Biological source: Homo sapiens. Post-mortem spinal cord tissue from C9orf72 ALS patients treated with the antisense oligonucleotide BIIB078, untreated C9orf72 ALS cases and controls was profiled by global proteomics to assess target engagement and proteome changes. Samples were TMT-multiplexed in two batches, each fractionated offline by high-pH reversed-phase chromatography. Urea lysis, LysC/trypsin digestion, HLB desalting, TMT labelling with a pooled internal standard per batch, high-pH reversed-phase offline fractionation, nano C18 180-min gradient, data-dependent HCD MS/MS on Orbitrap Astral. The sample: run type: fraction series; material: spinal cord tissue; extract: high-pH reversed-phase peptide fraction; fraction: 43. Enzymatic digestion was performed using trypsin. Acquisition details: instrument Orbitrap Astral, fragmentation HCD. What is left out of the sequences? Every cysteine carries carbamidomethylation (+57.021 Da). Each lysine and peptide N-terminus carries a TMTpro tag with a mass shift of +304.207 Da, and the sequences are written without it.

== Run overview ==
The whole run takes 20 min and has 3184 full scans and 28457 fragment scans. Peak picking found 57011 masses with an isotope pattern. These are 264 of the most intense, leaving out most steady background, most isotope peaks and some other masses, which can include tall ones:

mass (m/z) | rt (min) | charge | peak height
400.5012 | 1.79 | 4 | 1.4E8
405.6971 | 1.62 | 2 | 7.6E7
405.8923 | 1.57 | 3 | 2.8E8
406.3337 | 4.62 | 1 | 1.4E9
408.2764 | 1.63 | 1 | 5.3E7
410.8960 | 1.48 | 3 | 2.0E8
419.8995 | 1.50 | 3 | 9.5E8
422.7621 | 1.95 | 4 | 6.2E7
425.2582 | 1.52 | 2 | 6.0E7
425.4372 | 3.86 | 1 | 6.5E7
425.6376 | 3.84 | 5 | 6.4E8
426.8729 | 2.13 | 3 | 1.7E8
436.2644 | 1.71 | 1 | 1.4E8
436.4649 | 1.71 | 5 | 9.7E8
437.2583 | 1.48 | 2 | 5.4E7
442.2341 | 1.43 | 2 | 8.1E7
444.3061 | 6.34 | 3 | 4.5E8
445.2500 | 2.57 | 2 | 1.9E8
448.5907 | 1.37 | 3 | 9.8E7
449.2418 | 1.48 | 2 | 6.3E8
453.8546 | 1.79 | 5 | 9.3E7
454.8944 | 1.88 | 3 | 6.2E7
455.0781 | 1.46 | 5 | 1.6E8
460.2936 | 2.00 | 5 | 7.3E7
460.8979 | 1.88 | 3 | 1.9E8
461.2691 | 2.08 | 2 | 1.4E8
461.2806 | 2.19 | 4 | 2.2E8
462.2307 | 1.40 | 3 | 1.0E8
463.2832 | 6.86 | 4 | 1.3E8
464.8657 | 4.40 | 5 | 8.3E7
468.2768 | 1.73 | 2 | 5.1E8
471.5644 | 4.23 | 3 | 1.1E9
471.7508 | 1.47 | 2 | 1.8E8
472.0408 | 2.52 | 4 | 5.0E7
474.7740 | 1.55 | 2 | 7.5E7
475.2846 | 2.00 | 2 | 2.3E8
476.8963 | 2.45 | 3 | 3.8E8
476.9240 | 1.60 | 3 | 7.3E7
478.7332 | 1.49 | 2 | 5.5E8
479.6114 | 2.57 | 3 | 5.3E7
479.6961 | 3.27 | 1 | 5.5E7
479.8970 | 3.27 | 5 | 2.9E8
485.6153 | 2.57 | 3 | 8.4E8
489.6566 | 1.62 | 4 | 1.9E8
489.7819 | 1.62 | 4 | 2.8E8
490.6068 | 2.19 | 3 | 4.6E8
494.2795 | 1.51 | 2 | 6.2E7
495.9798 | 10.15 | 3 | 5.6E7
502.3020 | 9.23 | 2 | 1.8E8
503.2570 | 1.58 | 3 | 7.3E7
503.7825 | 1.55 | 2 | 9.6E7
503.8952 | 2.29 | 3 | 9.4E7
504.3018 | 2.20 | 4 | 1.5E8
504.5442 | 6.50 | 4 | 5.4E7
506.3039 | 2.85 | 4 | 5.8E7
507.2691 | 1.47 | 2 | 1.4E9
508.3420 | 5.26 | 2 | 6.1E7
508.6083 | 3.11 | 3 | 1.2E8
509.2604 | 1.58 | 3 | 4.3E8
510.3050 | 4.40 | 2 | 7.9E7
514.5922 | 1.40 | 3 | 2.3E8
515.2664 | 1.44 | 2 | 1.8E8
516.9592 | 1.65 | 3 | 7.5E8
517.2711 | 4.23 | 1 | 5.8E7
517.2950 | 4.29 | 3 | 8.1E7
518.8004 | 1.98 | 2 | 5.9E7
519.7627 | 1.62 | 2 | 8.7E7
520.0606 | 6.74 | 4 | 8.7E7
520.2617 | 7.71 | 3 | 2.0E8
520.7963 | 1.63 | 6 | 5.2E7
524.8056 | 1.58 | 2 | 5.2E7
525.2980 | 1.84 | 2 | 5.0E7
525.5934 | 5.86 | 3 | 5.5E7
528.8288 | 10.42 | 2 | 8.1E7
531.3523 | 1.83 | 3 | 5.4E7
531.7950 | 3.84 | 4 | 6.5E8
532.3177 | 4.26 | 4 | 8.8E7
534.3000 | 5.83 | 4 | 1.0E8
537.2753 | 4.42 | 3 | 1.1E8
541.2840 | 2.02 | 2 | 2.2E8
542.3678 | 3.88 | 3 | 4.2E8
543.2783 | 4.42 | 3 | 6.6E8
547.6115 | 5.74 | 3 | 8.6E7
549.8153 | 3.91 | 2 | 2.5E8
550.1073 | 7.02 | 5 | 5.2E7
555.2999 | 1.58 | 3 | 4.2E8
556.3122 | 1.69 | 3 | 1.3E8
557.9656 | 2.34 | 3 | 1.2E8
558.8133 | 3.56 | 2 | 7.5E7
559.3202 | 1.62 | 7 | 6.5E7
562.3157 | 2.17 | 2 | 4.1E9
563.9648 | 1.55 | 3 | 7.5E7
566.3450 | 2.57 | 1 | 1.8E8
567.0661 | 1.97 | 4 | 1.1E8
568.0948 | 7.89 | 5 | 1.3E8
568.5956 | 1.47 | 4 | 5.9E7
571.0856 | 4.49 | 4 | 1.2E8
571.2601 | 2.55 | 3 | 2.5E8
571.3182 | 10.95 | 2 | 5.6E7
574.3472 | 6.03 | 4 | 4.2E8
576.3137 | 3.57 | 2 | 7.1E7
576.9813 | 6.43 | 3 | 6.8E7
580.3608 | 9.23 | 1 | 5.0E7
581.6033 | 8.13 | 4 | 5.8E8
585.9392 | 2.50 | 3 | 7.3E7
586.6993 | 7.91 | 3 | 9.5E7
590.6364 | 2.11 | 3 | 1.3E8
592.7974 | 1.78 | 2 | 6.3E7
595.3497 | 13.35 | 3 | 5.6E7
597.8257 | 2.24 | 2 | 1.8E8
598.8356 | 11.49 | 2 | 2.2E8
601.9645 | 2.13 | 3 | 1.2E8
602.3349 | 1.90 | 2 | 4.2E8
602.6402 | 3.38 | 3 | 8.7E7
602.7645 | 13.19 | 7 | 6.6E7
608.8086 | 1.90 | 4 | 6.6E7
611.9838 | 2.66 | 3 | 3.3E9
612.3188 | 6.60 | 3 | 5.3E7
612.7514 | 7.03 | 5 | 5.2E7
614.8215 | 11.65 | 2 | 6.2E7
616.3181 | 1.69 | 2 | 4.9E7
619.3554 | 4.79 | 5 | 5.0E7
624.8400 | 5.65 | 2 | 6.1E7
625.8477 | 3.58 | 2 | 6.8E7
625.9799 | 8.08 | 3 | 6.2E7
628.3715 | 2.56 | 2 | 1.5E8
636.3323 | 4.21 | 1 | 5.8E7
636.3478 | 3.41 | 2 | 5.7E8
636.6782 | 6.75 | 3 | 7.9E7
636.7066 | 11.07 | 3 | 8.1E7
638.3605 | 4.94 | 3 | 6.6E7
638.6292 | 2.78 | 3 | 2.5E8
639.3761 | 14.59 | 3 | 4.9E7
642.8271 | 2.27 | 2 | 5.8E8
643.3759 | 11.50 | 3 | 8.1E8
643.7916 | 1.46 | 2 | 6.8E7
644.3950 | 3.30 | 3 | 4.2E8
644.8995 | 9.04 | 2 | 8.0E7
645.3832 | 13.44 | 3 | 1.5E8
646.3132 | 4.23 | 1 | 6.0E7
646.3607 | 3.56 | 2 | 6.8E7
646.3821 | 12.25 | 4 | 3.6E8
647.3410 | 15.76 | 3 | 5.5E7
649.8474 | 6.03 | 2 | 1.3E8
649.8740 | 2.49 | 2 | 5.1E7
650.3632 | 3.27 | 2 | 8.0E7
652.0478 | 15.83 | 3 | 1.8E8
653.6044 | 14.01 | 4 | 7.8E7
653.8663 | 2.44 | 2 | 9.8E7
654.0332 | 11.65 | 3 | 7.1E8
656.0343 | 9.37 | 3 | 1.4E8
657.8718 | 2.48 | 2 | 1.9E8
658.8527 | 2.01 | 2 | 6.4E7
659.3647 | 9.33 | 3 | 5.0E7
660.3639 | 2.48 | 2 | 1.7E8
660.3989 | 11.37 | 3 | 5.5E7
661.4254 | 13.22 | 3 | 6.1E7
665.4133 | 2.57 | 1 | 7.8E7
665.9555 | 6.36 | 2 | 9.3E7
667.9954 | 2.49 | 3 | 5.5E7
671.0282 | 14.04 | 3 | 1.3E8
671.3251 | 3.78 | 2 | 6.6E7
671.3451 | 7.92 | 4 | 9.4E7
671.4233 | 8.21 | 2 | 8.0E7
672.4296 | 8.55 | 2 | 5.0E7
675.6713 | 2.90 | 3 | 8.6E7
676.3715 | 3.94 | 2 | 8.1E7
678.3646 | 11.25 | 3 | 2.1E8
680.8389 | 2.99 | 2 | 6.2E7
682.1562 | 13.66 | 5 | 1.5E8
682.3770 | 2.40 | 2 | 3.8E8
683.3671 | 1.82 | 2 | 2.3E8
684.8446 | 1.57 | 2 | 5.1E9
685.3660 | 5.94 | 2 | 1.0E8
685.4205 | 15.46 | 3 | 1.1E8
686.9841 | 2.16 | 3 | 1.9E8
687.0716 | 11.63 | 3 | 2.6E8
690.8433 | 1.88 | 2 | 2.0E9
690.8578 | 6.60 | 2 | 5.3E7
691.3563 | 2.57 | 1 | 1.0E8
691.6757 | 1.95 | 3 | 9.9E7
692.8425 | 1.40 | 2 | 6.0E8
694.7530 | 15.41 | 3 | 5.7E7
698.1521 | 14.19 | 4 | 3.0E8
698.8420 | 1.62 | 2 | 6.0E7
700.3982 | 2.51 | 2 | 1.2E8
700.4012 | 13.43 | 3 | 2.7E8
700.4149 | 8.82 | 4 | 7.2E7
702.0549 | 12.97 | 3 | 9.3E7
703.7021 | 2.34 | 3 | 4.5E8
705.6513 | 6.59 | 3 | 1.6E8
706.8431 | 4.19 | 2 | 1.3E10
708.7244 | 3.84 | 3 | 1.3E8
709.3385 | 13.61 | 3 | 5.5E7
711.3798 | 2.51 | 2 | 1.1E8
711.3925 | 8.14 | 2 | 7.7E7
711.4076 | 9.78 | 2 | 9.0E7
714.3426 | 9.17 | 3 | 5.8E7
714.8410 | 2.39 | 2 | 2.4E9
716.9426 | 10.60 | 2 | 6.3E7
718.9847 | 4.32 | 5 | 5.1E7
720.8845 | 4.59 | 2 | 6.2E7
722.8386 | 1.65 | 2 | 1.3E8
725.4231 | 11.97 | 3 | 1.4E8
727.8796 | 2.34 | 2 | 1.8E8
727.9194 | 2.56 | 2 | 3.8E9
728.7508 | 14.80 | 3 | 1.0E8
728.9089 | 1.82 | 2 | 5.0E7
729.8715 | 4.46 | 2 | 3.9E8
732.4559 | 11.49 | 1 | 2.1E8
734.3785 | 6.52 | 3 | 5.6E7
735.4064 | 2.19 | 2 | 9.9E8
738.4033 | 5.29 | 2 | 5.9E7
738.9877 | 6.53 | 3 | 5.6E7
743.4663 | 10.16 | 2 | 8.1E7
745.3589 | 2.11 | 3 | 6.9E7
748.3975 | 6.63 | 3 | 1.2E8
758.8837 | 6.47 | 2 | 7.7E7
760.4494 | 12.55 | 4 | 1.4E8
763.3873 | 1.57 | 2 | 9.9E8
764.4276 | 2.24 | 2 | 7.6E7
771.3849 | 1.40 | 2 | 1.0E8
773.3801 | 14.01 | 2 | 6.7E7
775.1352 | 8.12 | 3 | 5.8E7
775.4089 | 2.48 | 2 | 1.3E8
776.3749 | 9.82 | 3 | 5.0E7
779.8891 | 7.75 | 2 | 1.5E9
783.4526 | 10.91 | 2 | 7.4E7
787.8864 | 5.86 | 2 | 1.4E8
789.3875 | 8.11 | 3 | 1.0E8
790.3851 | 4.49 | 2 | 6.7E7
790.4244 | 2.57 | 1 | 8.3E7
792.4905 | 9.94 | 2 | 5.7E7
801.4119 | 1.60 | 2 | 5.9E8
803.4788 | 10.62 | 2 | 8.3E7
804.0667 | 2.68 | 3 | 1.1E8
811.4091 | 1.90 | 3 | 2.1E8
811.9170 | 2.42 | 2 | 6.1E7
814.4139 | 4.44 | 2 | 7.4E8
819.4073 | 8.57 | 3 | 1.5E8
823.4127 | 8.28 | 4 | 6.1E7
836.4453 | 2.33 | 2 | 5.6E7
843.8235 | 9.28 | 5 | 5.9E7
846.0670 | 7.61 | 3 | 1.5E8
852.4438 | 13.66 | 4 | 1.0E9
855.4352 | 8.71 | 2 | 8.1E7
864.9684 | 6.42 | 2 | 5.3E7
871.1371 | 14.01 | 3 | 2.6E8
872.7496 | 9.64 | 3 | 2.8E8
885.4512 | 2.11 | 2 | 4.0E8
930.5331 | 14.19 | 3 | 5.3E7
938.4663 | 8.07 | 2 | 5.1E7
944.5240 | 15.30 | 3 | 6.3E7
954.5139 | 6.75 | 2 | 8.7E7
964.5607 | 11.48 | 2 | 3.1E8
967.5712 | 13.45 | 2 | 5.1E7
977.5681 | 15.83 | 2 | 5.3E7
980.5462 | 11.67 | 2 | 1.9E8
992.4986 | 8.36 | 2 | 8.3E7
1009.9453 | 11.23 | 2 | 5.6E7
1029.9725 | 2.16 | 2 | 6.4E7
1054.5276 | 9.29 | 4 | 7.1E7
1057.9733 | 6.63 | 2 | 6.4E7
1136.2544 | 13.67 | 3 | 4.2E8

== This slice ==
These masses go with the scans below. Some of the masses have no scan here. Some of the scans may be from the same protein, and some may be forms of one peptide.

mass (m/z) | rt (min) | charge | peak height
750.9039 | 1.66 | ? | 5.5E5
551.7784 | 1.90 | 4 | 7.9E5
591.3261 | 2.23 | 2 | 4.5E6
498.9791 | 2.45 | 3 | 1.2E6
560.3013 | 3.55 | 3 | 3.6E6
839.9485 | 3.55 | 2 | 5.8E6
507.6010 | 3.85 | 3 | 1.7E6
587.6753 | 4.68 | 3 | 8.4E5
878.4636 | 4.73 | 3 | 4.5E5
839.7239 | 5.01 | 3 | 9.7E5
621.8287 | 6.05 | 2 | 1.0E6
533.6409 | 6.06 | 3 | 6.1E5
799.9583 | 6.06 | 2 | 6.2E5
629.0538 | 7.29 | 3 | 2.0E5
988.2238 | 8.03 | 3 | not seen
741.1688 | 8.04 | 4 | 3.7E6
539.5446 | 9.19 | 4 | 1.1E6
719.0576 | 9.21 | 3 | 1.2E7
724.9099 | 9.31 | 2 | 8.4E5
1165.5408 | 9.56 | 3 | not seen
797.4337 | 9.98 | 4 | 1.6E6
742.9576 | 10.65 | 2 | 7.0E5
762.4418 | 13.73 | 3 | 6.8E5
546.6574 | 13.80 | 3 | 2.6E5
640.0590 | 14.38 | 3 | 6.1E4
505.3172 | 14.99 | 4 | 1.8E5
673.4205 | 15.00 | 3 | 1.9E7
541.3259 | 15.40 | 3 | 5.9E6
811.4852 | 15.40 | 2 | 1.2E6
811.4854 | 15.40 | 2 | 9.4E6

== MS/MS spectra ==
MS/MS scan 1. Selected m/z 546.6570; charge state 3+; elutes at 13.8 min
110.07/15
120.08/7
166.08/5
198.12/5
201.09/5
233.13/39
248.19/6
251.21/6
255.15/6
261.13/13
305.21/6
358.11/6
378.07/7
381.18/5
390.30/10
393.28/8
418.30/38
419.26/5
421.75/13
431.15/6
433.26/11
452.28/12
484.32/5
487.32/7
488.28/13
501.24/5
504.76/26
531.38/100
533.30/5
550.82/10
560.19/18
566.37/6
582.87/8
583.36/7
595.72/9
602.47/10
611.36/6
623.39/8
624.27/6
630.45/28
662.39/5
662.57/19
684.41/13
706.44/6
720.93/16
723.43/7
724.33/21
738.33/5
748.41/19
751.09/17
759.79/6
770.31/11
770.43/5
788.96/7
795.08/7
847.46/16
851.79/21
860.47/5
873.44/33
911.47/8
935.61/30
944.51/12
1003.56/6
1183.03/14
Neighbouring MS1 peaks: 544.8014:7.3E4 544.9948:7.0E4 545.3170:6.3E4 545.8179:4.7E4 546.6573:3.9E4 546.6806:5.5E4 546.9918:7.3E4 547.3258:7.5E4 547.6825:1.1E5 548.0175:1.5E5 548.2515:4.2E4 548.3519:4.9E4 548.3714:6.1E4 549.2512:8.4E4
Ranked matches:
  LLVPYLM[+15.9949]EAIR (98%)
Source protein: Hydroxyacyl-coenzyme A dehydrogenase, mitochondrial (HADH, Q16836)
Annotated peaks:
ion	m/z
a1	390.30
b1	418.30
y4	488.28
y8++	504.76
b2	531.38
b3	630.45
y6-CH4SO	684.41
y6	748.41
y7	911.47

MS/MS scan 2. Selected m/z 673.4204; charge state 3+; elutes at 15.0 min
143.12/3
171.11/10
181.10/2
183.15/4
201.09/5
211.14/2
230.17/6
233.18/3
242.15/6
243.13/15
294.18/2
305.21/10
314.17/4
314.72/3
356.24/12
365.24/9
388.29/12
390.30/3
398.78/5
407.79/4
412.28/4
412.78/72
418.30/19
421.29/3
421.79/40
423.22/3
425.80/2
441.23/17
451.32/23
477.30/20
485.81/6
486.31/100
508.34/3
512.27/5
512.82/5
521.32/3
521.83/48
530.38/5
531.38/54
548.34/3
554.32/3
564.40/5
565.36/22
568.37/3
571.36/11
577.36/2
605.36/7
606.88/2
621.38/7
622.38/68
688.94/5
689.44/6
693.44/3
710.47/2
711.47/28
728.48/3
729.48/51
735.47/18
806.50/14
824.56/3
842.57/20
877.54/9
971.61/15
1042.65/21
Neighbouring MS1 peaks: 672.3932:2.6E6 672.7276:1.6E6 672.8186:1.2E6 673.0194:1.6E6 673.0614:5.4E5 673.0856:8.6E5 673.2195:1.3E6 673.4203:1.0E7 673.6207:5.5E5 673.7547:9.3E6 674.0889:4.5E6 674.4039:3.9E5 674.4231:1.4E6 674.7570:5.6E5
Ranked matches:
  ILPTLEAVAALGNK (99%)
Source protein: Interleukin enhancer-binding factor 2 (ILF2, Q12905)
Annotated peaks:
ion	m/z
AV-CO internal	143.12
AV internal	171.11
LP-CO internal	183.15
EA internal	201.09
LP internal	211.14
AVA internal	242.15
LE internal	243.13
cleaved tag	305.21
LEA internal	314.17
a1	390.30
b1	418.30
PTLE internal	441.23
y1	451.32
PTLEA internal	512.27
b2	531.38
y2-NH3	548.34
y2	565.36
y3-NH3	605.36
y3	622.38
b4-H2O	711.47
b4	729.48
y4	735.47
y5	806.50
b5-H2O	824.56
b5	842.57
y6	877.54
b6	971.61
b7	1042.65

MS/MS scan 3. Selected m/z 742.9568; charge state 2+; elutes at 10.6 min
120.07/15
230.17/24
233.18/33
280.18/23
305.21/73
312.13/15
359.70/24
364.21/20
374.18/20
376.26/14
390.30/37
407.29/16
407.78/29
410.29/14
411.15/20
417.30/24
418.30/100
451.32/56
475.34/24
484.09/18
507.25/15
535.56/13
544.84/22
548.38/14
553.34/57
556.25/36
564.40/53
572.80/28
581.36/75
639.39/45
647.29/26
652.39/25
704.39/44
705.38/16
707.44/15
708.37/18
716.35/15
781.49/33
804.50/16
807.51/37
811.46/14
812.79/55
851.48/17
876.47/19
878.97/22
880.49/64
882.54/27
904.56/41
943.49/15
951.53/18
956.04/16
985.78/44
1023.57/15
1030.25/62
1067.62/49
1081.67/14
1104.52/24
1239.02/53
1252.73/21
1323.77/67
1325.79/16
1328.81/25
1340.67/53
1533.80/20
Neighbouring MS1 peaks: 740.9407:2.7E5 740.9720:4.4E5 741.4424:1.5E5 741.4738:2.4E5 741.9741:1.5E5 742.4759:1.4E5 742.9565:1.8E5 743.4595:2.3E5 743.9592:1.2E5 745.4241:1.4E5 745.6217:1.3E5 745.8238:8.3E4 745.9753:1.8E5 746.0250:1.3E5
Ranked matches:
  IYPGWLK (80%)
  other (20%)
Source protein: Diacylglycerol kinase theta (DGKQ, P52824), if the peptide is right
Annotated peaks:
ion	m/z
cleaved tag	305.21
a1	390.30
b1	418.30
y1	451.32
y2	564.40
b2	581.36
y4	807.51
y5	904.56
y6	1067.62

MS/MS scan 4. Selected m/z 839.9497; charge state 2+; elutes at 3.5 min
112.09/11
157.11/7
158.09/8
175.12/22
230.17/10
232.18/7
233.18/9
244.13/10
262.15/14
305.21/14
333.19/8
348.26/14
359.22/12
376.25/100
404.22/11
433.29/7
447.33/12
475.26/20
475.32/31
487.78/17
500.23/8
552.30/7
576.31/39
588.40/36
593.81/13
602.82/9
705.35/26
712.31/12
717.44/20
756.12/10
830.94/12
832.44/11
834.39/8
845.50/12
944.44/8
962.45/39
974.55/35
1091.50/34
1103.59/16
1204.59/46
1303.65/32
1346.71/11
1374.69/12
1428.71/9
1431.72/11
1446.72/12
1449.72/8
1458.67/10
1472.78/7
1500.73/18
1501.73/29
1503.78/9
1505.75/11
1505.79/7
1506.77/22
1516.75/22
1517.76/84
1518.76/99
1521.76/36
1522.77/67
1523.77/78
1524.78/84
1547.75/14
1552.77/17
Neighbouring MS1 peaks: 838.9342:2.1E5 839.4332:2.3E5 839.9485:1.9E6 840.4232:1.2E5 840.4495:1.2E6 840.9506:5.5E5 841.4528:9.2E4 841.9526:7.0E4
Ranked matches:
  AVLEQEETAAASR (99%)
Source protein: Band 4.1-like protein 3 (EPB41L3, Q9Y2J2)
Annotated peaks:
ion	m/z
imm(R-NH3)	112.09
y1-H2O	157.11
y1-NH3	158.09
y1	175.12
TAA internal	244.13
y2	262.15
cleaved tag	305.21
y3	333.19
a1	348.26
b1	376.25
y4	404.22
a2	447.33
y5	475.26
b2	475.32
LEQE internal	500.23
y6	576.31
b3	588.40
y7	705.35
b4	717.44
p-H2O++	830.94
y8	834.39
b5	845.50
y9-H2O	944.44
y9	962.45
b6	974.55
y10	1091.50
b7	1103.59
y11	1204.59
y12	1303.65
b10	1346.71

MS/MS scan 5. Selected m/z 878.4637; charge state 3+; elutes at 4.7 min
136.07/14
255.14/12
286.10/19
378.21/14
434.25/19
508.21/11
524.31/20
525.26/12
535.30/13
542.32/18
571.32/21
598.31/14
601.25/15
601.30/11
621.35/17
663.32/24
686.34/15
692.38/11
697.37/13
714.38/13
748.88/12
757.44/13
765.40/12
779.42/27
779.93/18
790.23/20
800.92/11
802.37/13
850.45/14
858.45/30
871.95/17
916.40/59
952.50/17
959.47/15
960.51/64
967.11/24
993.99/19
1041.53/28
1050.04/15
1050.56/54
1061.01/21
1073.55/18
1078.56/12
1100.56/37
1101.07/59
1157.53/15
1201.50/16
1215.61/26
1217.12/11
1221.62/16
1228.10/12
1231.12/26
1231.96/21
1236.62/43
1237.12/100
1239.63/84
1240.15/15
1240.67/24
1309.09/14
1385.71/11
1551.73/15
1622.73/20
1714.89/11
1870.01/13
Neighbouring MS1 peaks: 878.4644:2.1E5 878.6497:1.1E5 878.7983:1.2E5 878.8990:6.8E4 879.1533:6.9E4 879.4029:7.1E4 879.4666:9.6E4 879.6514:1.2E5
Ranked matches:
  ETPPVVRPAGPGEAQEPEELAR (90%)
Source protein: Cadherin EGF LAG seven-pass G-type receptor 2 (CELSR2, Q9HCU4)
Annotated peaks:
ion	m/z
b1	434.25
b2	535.30
b7++	542.32
y12++	663.32
b16++	960.51
y20-NH3++	1041.53
y20++	1050.04
b18++	1073.55
y21++	1100.56
y21++ 13C	1101.07
b21-NH3++	1221.62

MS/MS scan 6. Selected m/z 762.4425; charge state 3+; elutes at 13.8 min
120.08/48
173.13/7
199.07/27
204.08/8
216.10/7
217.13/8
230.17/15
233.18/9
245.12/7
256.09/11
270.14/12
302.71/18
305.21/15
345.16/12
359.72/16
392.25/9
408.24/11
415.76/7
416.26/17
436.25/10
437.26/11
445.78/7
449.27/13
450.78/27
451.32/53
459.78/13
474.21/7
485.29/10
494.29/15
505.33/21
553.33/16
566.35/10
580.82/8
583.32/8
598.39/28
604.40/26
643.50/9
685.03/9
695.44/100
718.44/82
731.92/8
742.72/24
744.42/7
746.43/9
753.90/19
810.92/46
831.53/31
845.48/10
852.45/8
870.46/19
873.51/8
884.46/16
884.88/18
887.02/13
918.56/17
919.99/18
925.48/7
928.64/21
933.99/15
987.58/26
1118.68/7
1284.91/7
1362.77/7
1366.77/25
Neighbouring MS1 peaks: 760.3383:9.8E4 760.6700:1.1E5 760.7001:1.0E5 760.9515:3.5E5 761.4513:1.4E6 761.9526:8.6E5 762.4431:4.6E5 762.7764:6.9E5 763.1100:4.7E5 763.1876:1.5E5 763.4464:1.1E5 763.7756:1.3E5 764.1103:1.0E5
Ranked matches:
  TVVNISSLCALQPFK (99%)
Source protein: Sepiapterin reductase (SPR, P35270)
Annotated peaks:
ion	m/z
imm(F)	120.08
cleaved tag	305.21
LCA internal	345.16
y1	451.32
b2	505.33
y2	598.39
b3	604.40
y3	695.44
b4	718.44
b5	831.53
b6	918.56
b7-H2O	987.58
b8	1118.68

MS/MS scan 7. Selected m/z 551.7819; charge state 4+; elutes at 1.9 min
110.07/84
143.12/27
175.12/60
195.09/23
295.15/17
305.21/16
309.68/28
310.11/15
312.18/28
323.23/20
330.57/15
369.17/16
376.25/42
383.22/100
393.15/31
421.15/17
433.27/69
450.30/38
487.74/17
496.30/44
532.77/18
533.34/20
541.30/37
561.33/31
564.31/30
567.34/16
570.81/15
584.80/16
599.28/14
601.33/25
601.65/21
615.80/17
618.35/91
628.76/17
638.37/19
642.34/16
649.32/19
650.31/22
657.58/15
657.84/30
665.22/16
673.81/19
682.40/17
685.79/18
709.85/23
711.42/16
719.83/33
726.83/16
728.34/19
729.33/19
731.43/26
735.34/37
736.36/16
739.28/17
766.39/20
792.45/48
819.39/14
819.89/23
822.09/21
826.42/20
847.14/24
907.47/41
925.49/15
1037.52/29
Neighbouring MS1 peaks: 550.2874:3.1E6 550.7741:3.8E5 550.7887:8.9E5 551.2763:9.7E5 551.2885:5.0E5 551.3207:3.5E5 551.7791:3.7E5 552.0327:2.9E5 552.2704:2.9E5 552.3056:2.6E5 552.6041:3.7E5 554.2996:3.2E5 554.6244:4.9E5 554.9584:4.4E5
Ranked matches:
  AGQGLQN[+0.9840]GHEDGPAALAHR (95%)
Source protein: Junctional cadherin 5-associated protein (JCAD, Q9P266)
Annotated peaks:
ion	m/z
imm(H)	110.07
y1	175.12
GH internal	195.09
y2-NH3	295.15
cleaved tag	305.21
N[+0.9840]GH internal	310.11
y2	312.18
b1	376.25
y3	383.22
b2	433.27
y4	496.30
a3	533.34
b3	561.33
y5	567.34
b9++	584.80
b4-NH3	601.33
y12++	615.80
b4	618.35
y6	638.37
b10++	649.32
b12-NH3++	726.83
y14-H2O++	728.34
b5	731.43
b12++	735.34
y8	792.45
b14++	819.39
b14++ 13C	819.89
y9	907.47

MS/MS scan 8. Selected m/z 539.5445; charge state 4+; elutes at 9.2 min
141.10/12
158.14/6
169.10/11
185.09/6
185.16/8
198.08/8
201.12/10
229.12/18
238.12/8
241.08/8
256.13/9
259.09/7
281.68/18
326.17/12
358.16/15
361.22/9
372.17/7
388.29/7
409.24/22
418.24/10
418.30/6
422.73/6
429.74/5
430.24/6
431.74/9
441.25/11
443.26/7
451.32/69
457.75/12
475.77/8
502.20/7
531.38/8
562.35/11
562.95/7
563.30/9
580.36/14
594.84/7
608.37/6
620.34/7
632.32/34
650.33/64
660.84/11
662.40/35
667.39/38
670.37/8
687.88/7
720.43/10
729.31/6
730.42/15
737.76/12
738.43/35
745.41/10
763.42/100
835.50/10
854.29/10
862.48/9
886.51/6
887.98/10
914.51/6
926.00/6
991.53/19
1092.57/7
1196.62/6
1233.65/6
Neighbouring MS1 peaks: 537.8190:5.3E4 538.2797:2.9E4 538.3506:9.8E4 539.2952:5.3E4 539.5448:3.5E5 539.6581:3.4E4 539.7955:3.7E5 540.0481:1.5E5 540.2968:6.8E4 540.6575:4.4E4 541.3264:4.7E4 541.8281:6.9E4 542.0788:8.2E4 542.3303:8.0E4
Ranked matches:
  EESLVEELSPASEK (99%)
Source protein: Bcl-2-like protein 13 (BCL2L13, Q9BXK5)
Annotated peaks:
ion	m/z
PA-CO internal	141.10
PA internal	169.10
SP internal	185.09
SL internal	201.12
VE internal	229.12
SPA-H2O internal	238.12
EE-H2O internal	241.08
SPA internal	256.13
EE internal	259.09
y2-H2O++	281.68
VEE internal	358.16
EEL internal	372.17
y5-H2O++	409.24
y5++	418.24
y1	451.32
y2-H2O	562.35
b2	563.30
y2	580.36
b3-H2O	632.32
b3	650.33
y3	667.39
y10-H2O++	687.88
y4-H2O	720.43
y4	738.43
b4-H2O	745.41
b4	763.42
y5	835.50
b5	862.48
b6	991.53
b8	1233.65

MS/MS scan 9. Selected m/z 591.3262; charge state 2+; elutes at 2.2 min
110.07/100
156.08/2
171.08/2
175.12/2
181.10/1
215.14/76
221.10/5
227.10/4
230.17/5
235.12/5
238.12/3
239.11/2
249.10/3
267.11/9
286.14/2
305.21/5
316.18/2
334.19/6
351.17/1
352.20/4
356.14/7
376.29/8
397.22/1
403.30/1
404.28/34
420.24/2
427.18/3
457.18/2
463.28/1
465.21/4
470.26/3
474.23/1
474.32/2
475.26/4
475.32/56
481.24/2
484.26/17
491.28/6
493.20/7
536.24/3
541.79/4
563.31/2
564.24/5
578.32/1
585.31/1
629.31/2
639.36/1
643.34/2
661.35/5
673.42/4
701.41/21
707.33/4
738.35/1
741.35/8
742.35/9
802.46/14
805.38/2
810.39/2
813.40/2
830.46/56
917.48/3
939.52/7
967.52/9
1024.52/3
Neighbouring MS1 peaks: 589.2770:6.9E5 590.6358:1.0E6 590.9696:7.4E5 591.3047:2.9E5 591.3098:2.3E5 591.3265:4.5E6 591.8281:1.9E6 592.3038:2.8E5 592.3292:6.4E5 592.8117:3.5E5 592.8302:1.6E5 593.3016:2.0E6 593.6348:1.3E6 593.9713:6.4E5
Ranked matches:
  VAPEEHPV (95%)
Source protein: Actin, cytoplasmic 2 (ACTG1, P63261) (or a close relative)
Annotated peaks:
ion	m/z
imm(H)	110.07
y2	215.14
PE internal	227.10
HP internal	235.12
EH-CO internal	239.11
EH-H2O internal	249.10
EH internal	267.11
cleaved tag	305.21
y3-H2O	334.19
y3	352.20
PEE internal	356.14
a1	376.29
b1	404.28
APEE internal	427.18
b2	475.32
y4	481.24
b6++	484.26
PEEH internal	493.20
a4	673.42
b4	701.41
y6	707.33
a5	802.46
b5	830.46
a6	939.52
b6	967.52

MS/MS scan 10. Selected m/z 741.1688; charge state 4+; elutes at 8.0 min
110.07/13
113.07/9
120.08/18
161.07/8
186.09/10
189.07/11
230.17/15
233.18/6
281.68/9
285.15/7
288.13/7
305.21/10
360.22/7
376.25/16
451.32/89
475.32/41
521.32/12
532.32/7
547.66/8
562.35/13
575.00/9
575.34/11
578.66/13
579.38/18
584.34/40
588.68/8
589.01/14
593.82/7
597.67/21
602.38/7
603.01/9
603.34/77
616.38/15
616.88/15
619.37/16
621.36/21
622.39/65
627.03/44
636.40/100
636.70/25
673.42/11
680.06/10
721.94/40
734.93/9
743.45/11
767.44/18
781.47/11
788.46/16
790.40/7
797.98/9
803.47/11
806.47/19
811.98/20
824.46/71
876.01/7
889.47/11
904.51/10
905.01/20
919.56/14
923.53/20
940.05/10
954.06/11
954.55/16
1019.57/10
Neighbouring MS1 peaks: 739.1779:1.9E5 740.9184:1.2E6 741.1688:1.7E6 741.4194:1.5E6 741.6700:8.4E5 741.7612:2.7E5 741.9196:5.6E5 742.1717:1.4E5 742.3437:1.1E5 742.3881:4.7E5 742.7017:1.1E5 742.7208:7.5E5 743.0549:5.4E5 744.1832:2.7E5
Ranked matches:
  AVFPSIVGRPRHQ[+0.9840]GVMVGMGQK with an M+1 precursor (90%)
Source protein: Actin, cytoplasmic 2 (ACTG1, P63261) (or a close relative)
Annotated peaks:
ion	m/z
imm(H)	110.07
imm(F)	120.08
GM-CO internal	161.07
GQ internal	186.09
GM internal	189.07
y2-NH3++	281.68
GVM internal	288.13
cleaved tag	305.21
b1	376.25
y1	451.32
b2	475.32
y2-NH3	562.35
y2	579.38
b13+++	584.34
b14+++	603.34
b9++	616.38
b9++ 13C	616.88
y3-NH3	619.37
b3	622.39
y3	636.40
b16+++	680.06
y4	767.44
b5-H2O	788.46
b5	806.47
y5	824.46
b13++	876.01
b14++	904.51
b14++ 13C	905.01
b6	919.56
y6	923.53
b15++	954.06
b16++	1019.57

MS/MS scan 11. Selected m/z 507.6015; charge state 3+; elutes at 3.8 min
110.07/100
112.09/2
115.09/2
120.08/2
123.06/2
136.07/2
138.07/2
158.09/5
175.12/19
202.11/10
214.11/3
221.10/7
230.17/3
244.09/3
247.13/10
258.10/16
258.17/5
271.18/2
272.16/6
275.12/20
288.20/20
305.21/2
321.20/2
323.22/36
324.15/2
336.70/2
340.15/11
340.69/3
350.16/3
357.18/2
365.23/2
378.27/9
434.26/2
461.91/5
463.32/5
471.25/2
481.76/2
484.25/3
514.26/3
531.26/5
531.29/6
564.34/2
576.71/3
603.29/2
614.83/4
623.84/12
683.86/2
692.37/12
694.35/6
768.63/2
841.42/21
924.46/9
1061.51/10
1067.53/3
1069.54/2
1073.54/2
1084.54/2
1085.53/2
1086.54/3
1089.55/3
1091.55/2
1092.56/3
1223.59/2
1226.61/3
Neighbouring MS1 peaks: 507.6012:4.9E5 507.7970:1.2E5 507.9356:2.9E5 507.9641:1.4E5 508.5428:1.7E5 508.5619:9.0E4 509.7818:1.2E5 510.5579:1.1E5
Ranked matches:
  HHTFYNELR (99%)
Source protein: Actin, cytoplasmic 2 (ACTG1, P63261) (or a close relative)
Annotated peaks:
ion	m/z
imm(H)	110.07
imm(R-NH3)	112.09
imm(F)	120.08
imm(Y)	136.07
y1-NH3	158.09
y1	175.12
NE internal	244.09
y2-NH3	271.18
y2	288.20
cleaved tag	305.21
b3++	340.69
y4-NH3	514.26
y8-H2O++	531.26
y4	531.29
y5	694.35
y6	841.42
y7-H2O	924.46
y8-H2O	1061.51
b6-H2O	1086.54

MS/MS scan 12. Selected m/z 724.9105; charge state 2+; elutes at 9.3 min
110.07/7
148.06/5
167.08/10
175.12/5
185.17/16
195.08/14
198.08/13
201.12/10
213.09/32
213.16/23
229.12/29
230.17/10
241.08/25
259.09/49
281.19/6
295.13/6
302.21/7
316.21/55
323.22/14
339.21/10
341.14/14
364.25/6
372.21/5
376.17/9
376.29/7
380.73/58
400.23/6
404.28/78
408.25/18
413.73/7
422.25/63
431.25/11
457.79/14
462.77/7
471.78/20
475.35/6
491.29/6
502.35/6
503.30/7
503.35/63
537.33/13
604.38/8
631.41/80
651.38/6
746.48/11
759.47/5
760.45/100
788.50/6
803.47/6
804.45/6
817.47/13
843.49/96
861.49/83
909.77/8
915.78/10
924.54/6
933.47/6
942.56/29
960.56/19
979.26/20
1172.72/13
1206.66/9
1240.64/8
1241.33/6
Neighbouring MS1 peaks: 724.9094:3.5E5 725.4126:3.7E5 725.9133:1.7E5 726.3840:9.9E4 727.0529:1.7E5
Ranked matches:
  VVQETVLVEE (99%)
Source protein: Band 4.1-like protein 3 (EPB41L3, Q9Y2J2)
Annotated peaks:
ion	m/z
y1	148.06
VL-CO internal	185.17
TV internal	201.12
VL internal	213.16
VE internal	229.12
y2-H2O	259.09
y3	376.17
a1	376.29
b1	404.28
a2	475.35
b2	503.35
b3	631.41
b4	760.45
b5-H2O	843.49
b5	861.49
b6-H2O	942.56
b6	960.56
b8	1172.72

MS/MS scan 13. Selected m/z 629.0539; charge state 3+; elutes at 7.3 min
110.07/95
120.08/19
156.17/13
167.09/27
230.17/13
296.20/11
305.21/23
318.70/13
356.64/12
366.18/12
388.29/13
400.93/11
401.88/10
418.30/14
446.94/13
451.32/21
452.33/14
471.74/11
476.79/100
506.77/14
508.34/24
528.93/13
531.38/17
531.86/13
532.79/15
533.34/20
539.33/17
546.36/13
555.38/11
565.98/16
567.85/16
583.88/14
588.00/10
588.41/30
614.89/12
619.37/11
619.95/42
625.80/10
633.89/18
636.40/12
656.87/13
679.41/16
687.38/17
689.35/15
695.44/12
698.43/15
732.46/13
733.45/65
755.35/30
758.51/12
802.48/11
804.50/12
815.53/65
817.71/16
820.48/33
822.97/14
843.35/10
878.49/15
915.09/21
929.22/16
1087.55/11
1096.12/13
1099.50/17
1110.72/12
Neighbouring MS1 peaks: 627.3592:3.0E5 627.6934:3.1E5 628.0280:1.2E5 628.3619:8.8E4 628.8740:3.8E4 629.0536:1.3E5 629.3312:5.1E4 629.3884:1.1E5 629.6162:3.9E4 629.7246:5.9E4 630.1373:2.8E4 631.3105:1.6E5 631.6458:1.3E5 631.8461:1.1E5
Ranked matches:
  LLGIGGHLSPQGK (99%)
Source protein: Cadherin EGF LAG seven-pass G-type receptor 2 (CELSR2, Q9HCU4)
Annotated peaks:
ion	m/z
imm(H)	110.07
cleaved tag	305.21
y3++	318.70
b1	418.30
y1	451.32
b7++	476.79
y2	508.34
b2	531.38
b8++	533.34
b9-H2O++	567.85
b3	588.41
y3-NH3	619.37
y3	636.40
y4	733.45
b5	758.51
y5-H2O	802.48
b6	815.53
y5	820.48

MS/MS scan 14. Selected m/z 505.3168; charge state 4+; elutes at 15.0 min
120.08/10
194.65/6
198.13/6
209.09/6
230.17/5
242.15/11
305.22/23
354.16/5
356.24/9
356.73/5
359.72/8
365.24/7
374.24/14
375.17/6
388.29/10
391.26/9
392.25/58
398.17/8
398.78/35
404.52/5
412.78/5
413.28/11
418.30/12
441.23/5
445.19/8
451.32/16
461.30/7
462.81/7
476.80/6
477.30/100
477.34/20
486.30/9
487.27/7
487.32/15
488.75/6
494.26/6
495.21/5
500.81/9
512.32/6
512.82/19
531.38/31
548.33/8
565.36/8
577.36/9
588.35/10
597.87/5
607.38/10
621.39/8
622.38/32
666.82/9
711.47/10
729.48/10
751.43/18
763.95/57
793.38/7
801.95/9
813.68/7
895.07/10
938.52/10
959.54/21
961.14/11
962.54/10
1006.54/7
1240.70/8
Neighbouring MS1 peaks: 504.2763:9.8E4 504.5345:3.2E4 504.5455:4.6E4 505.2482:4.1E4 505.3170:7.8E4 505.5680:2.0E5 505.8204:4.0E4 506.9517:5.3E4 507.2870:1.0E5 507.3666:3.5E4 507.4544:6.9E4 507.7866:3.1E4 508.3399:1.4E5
The same neutral mass as scan 2, at another charge and at about the same time. Recurring here: that scan's b1, b2, b4, y1, y2 and y3.
Ranked matches:
  ILPTLEAVAALGNK (90%)
Source protein: Interleukin enhancer-binding factor 2 (ILF2, Q12905)
Annotated peaks:
ion	m/z
cleaved tag	305.22
y4-NH3++	359.72
b1	418.30
y1	451.32
p-H2O++++	500.81
b2	531.38
y2-NH3	548.33
y2	565.36
y3	622.38
b4-H2O	711.47
b4	729.48

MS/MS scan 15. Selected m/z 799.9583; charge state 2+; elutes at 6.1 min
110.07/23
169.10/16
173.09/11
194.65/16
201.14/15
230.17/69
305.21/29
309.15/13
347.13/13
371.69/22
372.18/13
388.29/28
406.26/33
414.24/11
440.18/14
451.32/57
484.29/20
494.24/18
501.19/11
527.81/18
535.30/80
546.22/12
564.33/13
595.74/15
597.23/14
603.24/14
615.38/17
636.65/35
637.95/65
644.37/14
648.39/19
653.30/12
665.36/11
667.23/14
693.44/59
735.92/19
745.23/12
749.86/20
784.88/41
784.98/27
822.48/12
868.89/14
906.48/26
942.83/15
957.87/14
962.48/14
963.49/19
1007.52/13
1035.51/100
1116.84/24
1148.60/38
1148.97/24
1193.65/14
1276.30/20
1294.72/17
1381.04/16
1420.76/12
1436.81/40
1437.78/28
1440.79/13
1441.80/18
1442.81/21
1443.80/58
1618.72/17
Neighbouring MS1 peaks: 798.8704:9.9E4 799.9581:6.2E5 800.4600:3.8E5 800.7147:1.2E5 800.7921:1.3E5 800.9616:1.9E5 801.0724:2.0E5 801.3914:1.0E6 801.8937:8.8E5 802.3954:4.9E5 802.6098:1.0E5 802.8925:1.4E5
Ranked matches:
  TEIEEELK (99%)
Source protein: Bcl-2-like protein 13 (BCL2L13, Q9BXK5)
Annotated peaks:
ion	m/z
cleaved tag	305.21
b1	406.26
y1	451.32
b2	535.30
b3	648.39
y3	693.44
y4	822.48
b5	906.48
a6	1007.52
b6	1035.51
b7	1148.60
y7	1193.65

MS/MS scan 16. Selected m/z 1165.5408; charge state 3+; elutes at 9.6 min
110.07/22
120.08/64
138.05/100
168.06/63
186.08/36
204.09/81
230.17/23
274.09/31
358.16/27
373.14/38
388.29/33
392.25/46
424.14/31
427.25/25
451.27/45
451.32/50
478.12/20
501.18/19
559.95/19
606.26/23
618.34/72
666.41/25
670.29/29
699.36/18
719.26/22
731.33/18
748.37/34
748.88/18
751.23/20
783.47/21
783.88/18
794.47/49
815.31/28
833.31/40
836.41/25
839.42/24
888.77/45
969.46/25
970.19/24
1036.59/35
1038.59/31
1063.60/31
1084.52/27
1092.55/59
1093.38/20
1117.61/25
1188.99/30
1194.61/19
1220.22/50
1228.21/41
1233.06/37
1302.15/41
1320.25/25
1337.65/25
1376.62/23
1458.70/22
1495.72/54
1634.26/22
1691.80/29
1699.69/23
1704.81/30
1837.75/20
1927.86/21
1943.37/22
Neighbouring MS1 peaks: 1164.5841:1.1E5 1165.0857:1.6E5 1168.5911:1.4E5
Ranked matches:
  SPEMSMQEDCISDIAPMQTDEQTNK with an M+1 precursor (90%)
Source protein: Protein O-GlcNAcase (OGA, O60502)
Annotated peaks:
ion	m/z
b1	392.25
y1	451.32
b3	618.34
y3	666.41
y10++	748.37
y11++	783.88
y4	794.47
b5	836.41
y10	1495.72
b14	1927.86

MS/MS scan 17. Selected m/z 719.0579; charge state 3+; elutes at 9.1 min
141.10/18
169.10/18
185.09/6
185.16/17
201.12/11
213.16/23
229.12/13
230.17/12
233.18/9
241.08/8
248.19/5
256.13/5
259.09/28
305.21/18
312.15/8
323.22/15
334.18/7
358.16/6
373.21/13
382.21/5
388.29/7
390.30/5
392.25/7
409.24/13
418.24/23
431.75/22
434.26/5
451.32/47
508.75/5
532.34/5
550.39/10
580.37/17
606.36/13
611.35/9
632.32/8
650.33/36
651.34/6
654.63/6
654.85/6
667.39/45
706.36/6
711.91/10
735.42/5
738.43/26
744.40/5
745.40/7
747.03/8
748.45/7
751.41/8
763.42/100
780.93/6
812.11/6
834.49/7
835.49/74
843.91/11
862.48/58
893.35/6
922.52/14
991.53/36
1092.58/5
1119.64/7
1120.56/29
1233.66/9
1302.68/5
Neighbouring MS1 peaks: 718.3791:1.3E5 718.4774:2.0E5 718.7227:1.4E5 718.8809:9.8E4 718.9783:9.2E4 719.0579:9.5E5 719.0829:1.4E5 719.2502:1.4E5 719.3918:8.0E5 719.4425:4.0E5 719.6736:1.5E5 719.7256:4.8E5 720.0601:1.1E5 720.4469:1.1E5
The same neutral mass as scan 8, at another charge and at about the same time. Recurring here: scan 8's b6, b8, y1, y2, y3, y4, y5 and y5++.
Ranked matches:
  EESLVEELSPASEK (99%)
Source protein: Bcl-2-like protein 13 (BCL2L13, Q9BXK5)
Annotated peaks:
ion	m/z
PA-CO internal	141.10
PA internal	169.10
SP internal	185.09
LV-CO internal	185.16
SL internal	201.12
LV internal	213.16
VE internal	229.12
EE-H2O internal	241.08
SPA internal	256.13
EE internal	259.09
cleaved tag	305.21
VEE internal	358.16
y5-H2O++	409.24
y5++	418.24
b1	434.26
y1	451.32
y2	580.37
b3-H2O	632.32
b3	650.33
y3	667.39
a4	735.42
y4	738.43
b4-H2O	745.40
b4	763.42
a5	834.49
y5	835.49
b5	862.48
y6	922.52
b6	991.53
a7	1092.58
b7	1120.56
b8	1233.66
b9-H2O	1302.68

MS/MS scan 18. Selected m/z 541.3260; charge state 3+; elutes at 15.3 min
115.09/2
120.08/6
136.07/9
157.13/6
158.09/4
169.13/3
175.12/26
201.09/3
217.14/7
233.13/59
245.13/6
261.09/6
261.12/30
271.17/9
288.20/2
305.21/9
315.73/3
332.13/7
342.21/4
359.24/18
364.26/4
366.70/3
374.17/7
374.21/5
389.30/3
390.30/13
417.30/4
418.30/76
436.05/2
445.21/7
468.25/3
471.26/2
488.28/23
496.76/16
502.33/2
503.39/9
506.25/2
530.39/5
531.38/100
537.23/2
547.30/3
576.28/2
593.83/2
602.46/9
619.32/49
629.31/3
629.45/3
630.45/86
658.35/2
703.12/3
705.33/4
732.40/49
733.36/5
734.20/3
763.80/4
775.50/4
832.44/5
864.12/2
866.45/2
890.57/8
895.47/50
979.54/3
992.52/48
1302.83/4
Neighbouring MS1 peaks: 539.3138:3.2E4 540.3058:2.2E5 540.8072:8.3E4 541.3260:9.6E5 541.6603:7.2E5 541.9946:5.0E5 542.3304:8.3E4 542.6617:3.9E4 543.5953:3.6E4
Compared with scan 1, this peptide measures about 15.99 Da lighter. The peaks in common include scan 1's b1, b2, b3 and y4. Moved by the same mass, divided by the ion's charge: that scan's y6 to 732.40, y7 to 895.47, y8++ to 496.76.
Ranked matches:
  LLVPYLMEAIR (99%)
Source protein: Hydroxyacyl-coenzyme A dehydrogenase, mitochondrial (HADH, Q16836)
Annotated peaks:
ion	m/z
imm(Y)	136.07
y1-NH3	158.09
y1	175.12
EA internal	201.09
LM-CO internal	217.14
PY-CO internal	233.13
LM internal	245.13
ME internal	261.09
PY internal	261.12
y2-NH3	271.17
y2	288.20
cleaved tag	305.21
MEA internal	332.13
y3-NH3	342.21
y3	359.24
y6++	366.70
LME internal	374.17
PYL internal	374.21
a1	390.30
b1	418.30
LMEA internal	445.21
y4-NH3	471.26
y4	488.28
y8++	496.76
a2	503.39
b2	531.38
YLME internal	537.23
y10-H2O++	593.83
a3	602.46
y5	619.32
b3	630.45
PYLMEA internal	705.33
y6	732.40
b5	890.57
y7	895.47
y8	992.52

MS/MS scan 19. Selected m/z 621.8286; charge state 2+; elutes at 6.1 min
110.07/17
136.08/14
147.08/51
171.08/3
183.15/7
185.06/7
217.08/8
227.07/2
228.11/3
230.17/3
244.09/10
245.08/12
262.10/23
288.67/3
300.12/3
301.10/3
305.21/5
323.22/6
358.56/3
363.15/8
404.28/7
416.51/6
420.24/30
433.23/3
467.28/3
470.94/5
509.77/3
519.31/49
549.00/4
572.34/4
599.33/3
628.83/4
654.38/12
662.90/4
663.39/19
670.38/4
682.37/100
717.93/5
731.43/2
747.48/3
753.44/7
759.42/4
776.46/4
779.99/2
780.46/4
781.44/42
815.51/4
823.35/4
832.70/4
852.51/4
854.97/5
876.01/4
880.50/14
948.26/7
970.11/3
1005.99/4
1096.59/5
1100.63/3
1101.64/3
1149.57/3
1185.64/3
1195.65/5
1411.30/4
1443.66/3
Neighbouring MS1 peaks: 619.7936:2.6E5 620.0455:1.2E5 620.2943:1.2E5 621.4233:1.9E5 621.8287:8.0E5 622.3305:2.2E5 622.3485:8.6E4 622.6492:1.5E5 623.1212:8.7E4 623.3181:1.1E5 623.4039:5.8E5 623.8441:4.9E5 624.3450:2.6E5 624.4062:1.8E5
Ranked matches:
  DVYVVTDQ (99%)
Source protein: Transmembrane glycoprotein NMB (GPNMB, Q14956)
Annotated peaks:
ion	m/z
imm(Y)	136.08
y1	147.08
TD internal	217.08
y2-H2O	244.09
y2-NH3	245.08
y2	262.10
cleaved tag	305.21
y3	363.15
b1	420.24
b2	519.31
a3	654.38
b3	682.37
a4	753.44
b4	781.44
a5	852.51
b5	880.50
b7	1096.59

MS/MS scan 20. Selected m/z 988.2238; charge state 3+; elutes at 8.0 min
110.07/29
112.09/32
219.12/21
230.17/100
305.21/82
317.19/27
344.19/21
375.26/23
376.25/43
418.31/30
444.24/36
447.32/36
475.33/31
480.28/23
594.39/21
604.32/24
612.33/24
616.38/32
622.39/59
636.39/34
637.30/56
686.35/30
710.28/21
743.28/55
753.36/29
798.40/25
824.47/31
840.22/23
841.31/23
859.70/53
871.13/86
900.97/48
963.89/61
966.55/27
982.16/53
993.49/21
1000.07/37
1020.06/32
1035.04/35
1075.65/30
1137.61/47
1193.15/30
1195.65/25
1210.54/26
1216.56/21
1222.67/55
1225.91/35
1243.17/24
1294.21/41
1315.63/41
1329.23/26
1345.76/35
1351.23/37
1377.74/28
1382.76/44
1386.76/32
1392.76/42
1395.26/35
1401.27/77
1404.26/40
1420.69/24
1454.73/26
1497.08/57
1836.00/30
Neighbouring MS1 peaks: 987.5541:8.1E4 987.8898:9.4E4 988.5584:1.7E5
Ranked matches:
  AVFPSIVGRPRHQ[+0.9840]GVMVGMGQK with an M+2 precursor (45%)
  other (55%)
Source protein: Actin, cytoplasmic 2 (ACTG1, P63261) (or a close relative), if the peptide is right
Annotated peaks:
ion	m/z
imm(H)	110.07
cleaved tag	305.21
b1	376.25
a2	447.32
b2	475.33
a3	594.39
b9++	616.38
b3	622.39
y3	636.39
y5	824.47
b8	1075.65

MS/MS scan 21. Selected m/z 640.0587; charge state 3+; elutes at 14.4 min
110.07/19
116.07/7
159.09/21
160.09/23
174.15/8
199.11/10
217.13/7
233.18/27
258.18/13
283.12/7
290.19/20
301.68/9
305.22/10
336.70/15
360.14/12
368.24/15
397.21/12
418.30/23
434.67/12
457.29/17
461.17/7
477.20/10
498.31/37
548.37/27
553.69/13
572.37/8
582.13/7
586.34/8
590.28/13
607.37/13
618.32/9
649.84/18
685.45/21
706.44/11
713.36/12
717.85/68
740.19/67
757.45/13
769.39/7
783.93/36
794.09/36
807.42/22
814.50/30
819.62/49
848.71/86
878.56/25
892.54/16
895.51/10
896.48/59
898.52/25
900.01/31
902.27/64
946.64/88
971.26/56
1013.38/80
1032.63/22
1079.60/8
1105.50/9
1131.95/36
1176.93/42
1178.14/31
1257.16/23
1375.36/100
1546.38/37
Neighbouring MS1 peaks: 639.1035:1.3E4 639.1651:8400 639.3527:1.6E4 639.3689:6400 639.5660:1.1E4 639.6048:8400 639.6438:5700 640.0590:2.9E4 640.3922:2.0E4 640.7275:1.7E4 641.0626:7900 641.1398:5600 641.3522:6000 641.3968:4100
Ranked matches:
  LPGIEVLWTGPK (75%)
  other (25%)
Source protein: Protein O-GlcNAcase (OGA, O60502), if the peptide is right
Annotated peaks:
ion	m/z
imm(W)	159.09
cleaved tag	305.22
b1	418.30
y2	548.37
b3	572.37
b4	685.45
y4	706.44
b5	814.50
y5	892.54

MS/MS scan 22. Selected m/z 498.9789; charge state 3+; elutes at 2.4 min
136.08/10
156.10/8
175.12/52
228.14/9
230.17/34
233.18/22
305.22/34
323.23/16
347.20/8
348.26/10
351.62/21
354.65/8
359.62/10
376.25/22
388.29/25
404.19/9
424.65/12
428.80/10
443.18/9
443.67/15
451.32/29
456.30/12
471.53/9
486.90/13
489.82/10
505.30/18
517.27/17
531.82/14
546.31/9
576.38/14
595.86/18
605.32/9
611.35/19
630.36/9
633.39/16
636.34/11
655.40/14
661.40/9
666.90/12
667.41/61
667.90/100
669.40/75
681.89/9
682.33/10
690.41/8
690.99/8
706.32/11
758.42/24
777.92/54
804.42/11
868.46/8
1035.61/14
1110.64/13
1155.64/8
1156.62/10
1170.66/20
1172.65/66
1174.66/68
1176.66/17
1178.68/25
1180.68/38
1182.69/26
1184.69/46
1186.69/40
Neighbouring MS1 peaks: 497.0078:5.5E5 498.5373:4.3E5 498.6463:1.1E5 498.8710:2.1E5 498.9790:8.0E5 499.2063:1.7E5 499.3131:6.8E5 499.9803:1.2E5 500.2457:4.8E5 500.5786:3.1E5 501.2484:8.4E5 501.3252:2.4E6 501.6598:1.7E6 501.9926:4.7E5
Ranked matches:
  KQIDNLR (75%)
  other (25%)
Source protein: Trafficking protein particle complex subunit 6B (TRAPPC6B, Q86SZ2), if the peptide is right
Annotated peaks:
ion	m/z
y1	175.12
cleaved tag	305.22
y4	517.27
b5-NH3++	595.86
y5	630.36
y6	758.42

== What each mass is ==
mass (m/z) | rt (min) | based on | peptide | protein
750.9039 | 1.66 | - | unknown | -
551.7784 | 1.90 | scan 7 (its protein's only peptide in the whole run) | AGQGLQN[+0.9840]GHEDGPAALAHR | JCAD (rests on one peptide)
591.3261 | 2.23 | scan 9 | VAPEEHPV | ACTG1 (or a close relative)
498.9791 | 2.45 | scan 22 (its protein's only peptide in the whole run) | KQIDNLR (uncertain) | TRAPPC6B, if the peptide is right (rests on one peptide)
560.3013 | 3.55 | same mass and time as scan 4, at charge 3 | AVLEQEETAAASR | EPB41L3
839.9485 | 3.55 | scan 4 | AVLEQEETAAASR | EPB41L3
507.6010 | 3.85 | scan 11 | HHTFYNELR | ACTG1 (or a close relative)
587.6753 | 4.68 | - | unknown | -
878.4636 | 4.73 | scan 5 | ETPPVVRPAGPGEAQEPEELAR | CELSR2
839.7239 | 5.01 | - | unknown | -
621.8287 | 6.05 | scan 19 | DVYVVTDQ | GPNMB
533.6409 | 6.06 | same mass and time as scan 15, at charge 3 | TEIEEELK | BCL2L13
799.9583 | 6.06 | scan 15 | TEIEEELK | BCL2L13
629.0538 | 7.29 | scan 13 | LLGIGGHLSPQGK | CELSR2
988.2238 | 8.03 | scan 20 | AVFPSIVGRPRHQ[+0.9840]GVMVGMGQK with an M+2 precursor (only a guess) | ACTG1 (or a close relative), if the peptide is right
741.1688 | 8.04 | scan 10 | AVFPSIVGRPRHQ[+0.9840]GVMVGMGQK with an M+1 precursor | ACTG1 (or a close relative)
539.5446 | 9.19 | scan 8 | EESLVEELSPASEK | BCL2L13
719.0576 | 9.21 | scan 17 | EESLVEELSPASEK | BCL2L13
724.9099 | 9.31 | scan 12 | VVQETVLVEE | EPB41L3
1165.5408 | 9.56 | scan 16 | SPEMSMQEDCISDIAPMQTDEQTNK with an M+1 precursor | OGA
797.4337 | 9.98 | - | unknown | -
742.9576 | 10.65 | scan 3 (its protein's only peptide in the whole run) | IYPGWLK (uncertain) | DGKQ, if the peptide is right (rests on one peptide)
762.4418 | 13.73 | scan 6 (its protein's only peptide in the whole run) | TVVNISSLCALQPFK | SPR (rests on one peptide)
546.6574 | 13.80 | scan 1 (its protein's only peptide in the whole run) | LLVPYLM[+15.9949]EAIR | HADH (rests on one peptide)
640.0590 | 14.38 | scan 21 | LPGIEVLWTGPK (uncertain) | OGA, if the peptide is right
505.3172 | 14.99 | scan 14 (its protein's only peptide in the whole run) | ILPTLEAVAALGNK | ILF2 (rests on one peptide)
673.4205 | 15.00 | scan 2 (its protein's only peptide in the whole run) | ILPTLEAVAALGNK | ILF2 (rests on one peptide)
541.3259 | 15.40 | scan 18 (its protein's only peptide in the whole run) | LLVPYLMEAIR | HADH (rests on one peptide)
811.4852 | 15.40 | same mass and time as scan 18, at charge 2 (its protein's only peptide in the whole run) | LLVPYLMEAIR | HADH (rests on one peptide)
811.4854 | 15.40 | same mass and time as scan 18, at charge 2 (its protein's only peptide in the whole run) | LLVPYLMEAIR | HADH (rests on one peptide)

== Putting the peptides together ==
- Scans 4 and 12: 2 peptides of Band 4.1-like protein 3 (EPB41L3, Q9Y2J2). These scans cover residues 851-860 and 912-924 of its 1087 residues.
- Scans 5 and 13: 2 peptides of Cadherin EGF LAG seven-pass G-type receptor 2 (CELSR2, Q9HCU4). These scans cover residues 116-128 and 2211-2232 of its 2923 residues.
- Scans 8, 15 and 17: 2 peptides of Bcl-2-like protein 13 (BCL2L13, Q9BXK5). These scans cover residues 61-68 and 418-431 of its 485 residues.
- Scans 9, 10 and 11: 3 peptides of Actin, cytoplasmic 2 (ACTG1, P63261). These scans cover residues 29-50 and 87-103 of its 375 residues. Each could also come from a close relative. Scan 20 may belong here too.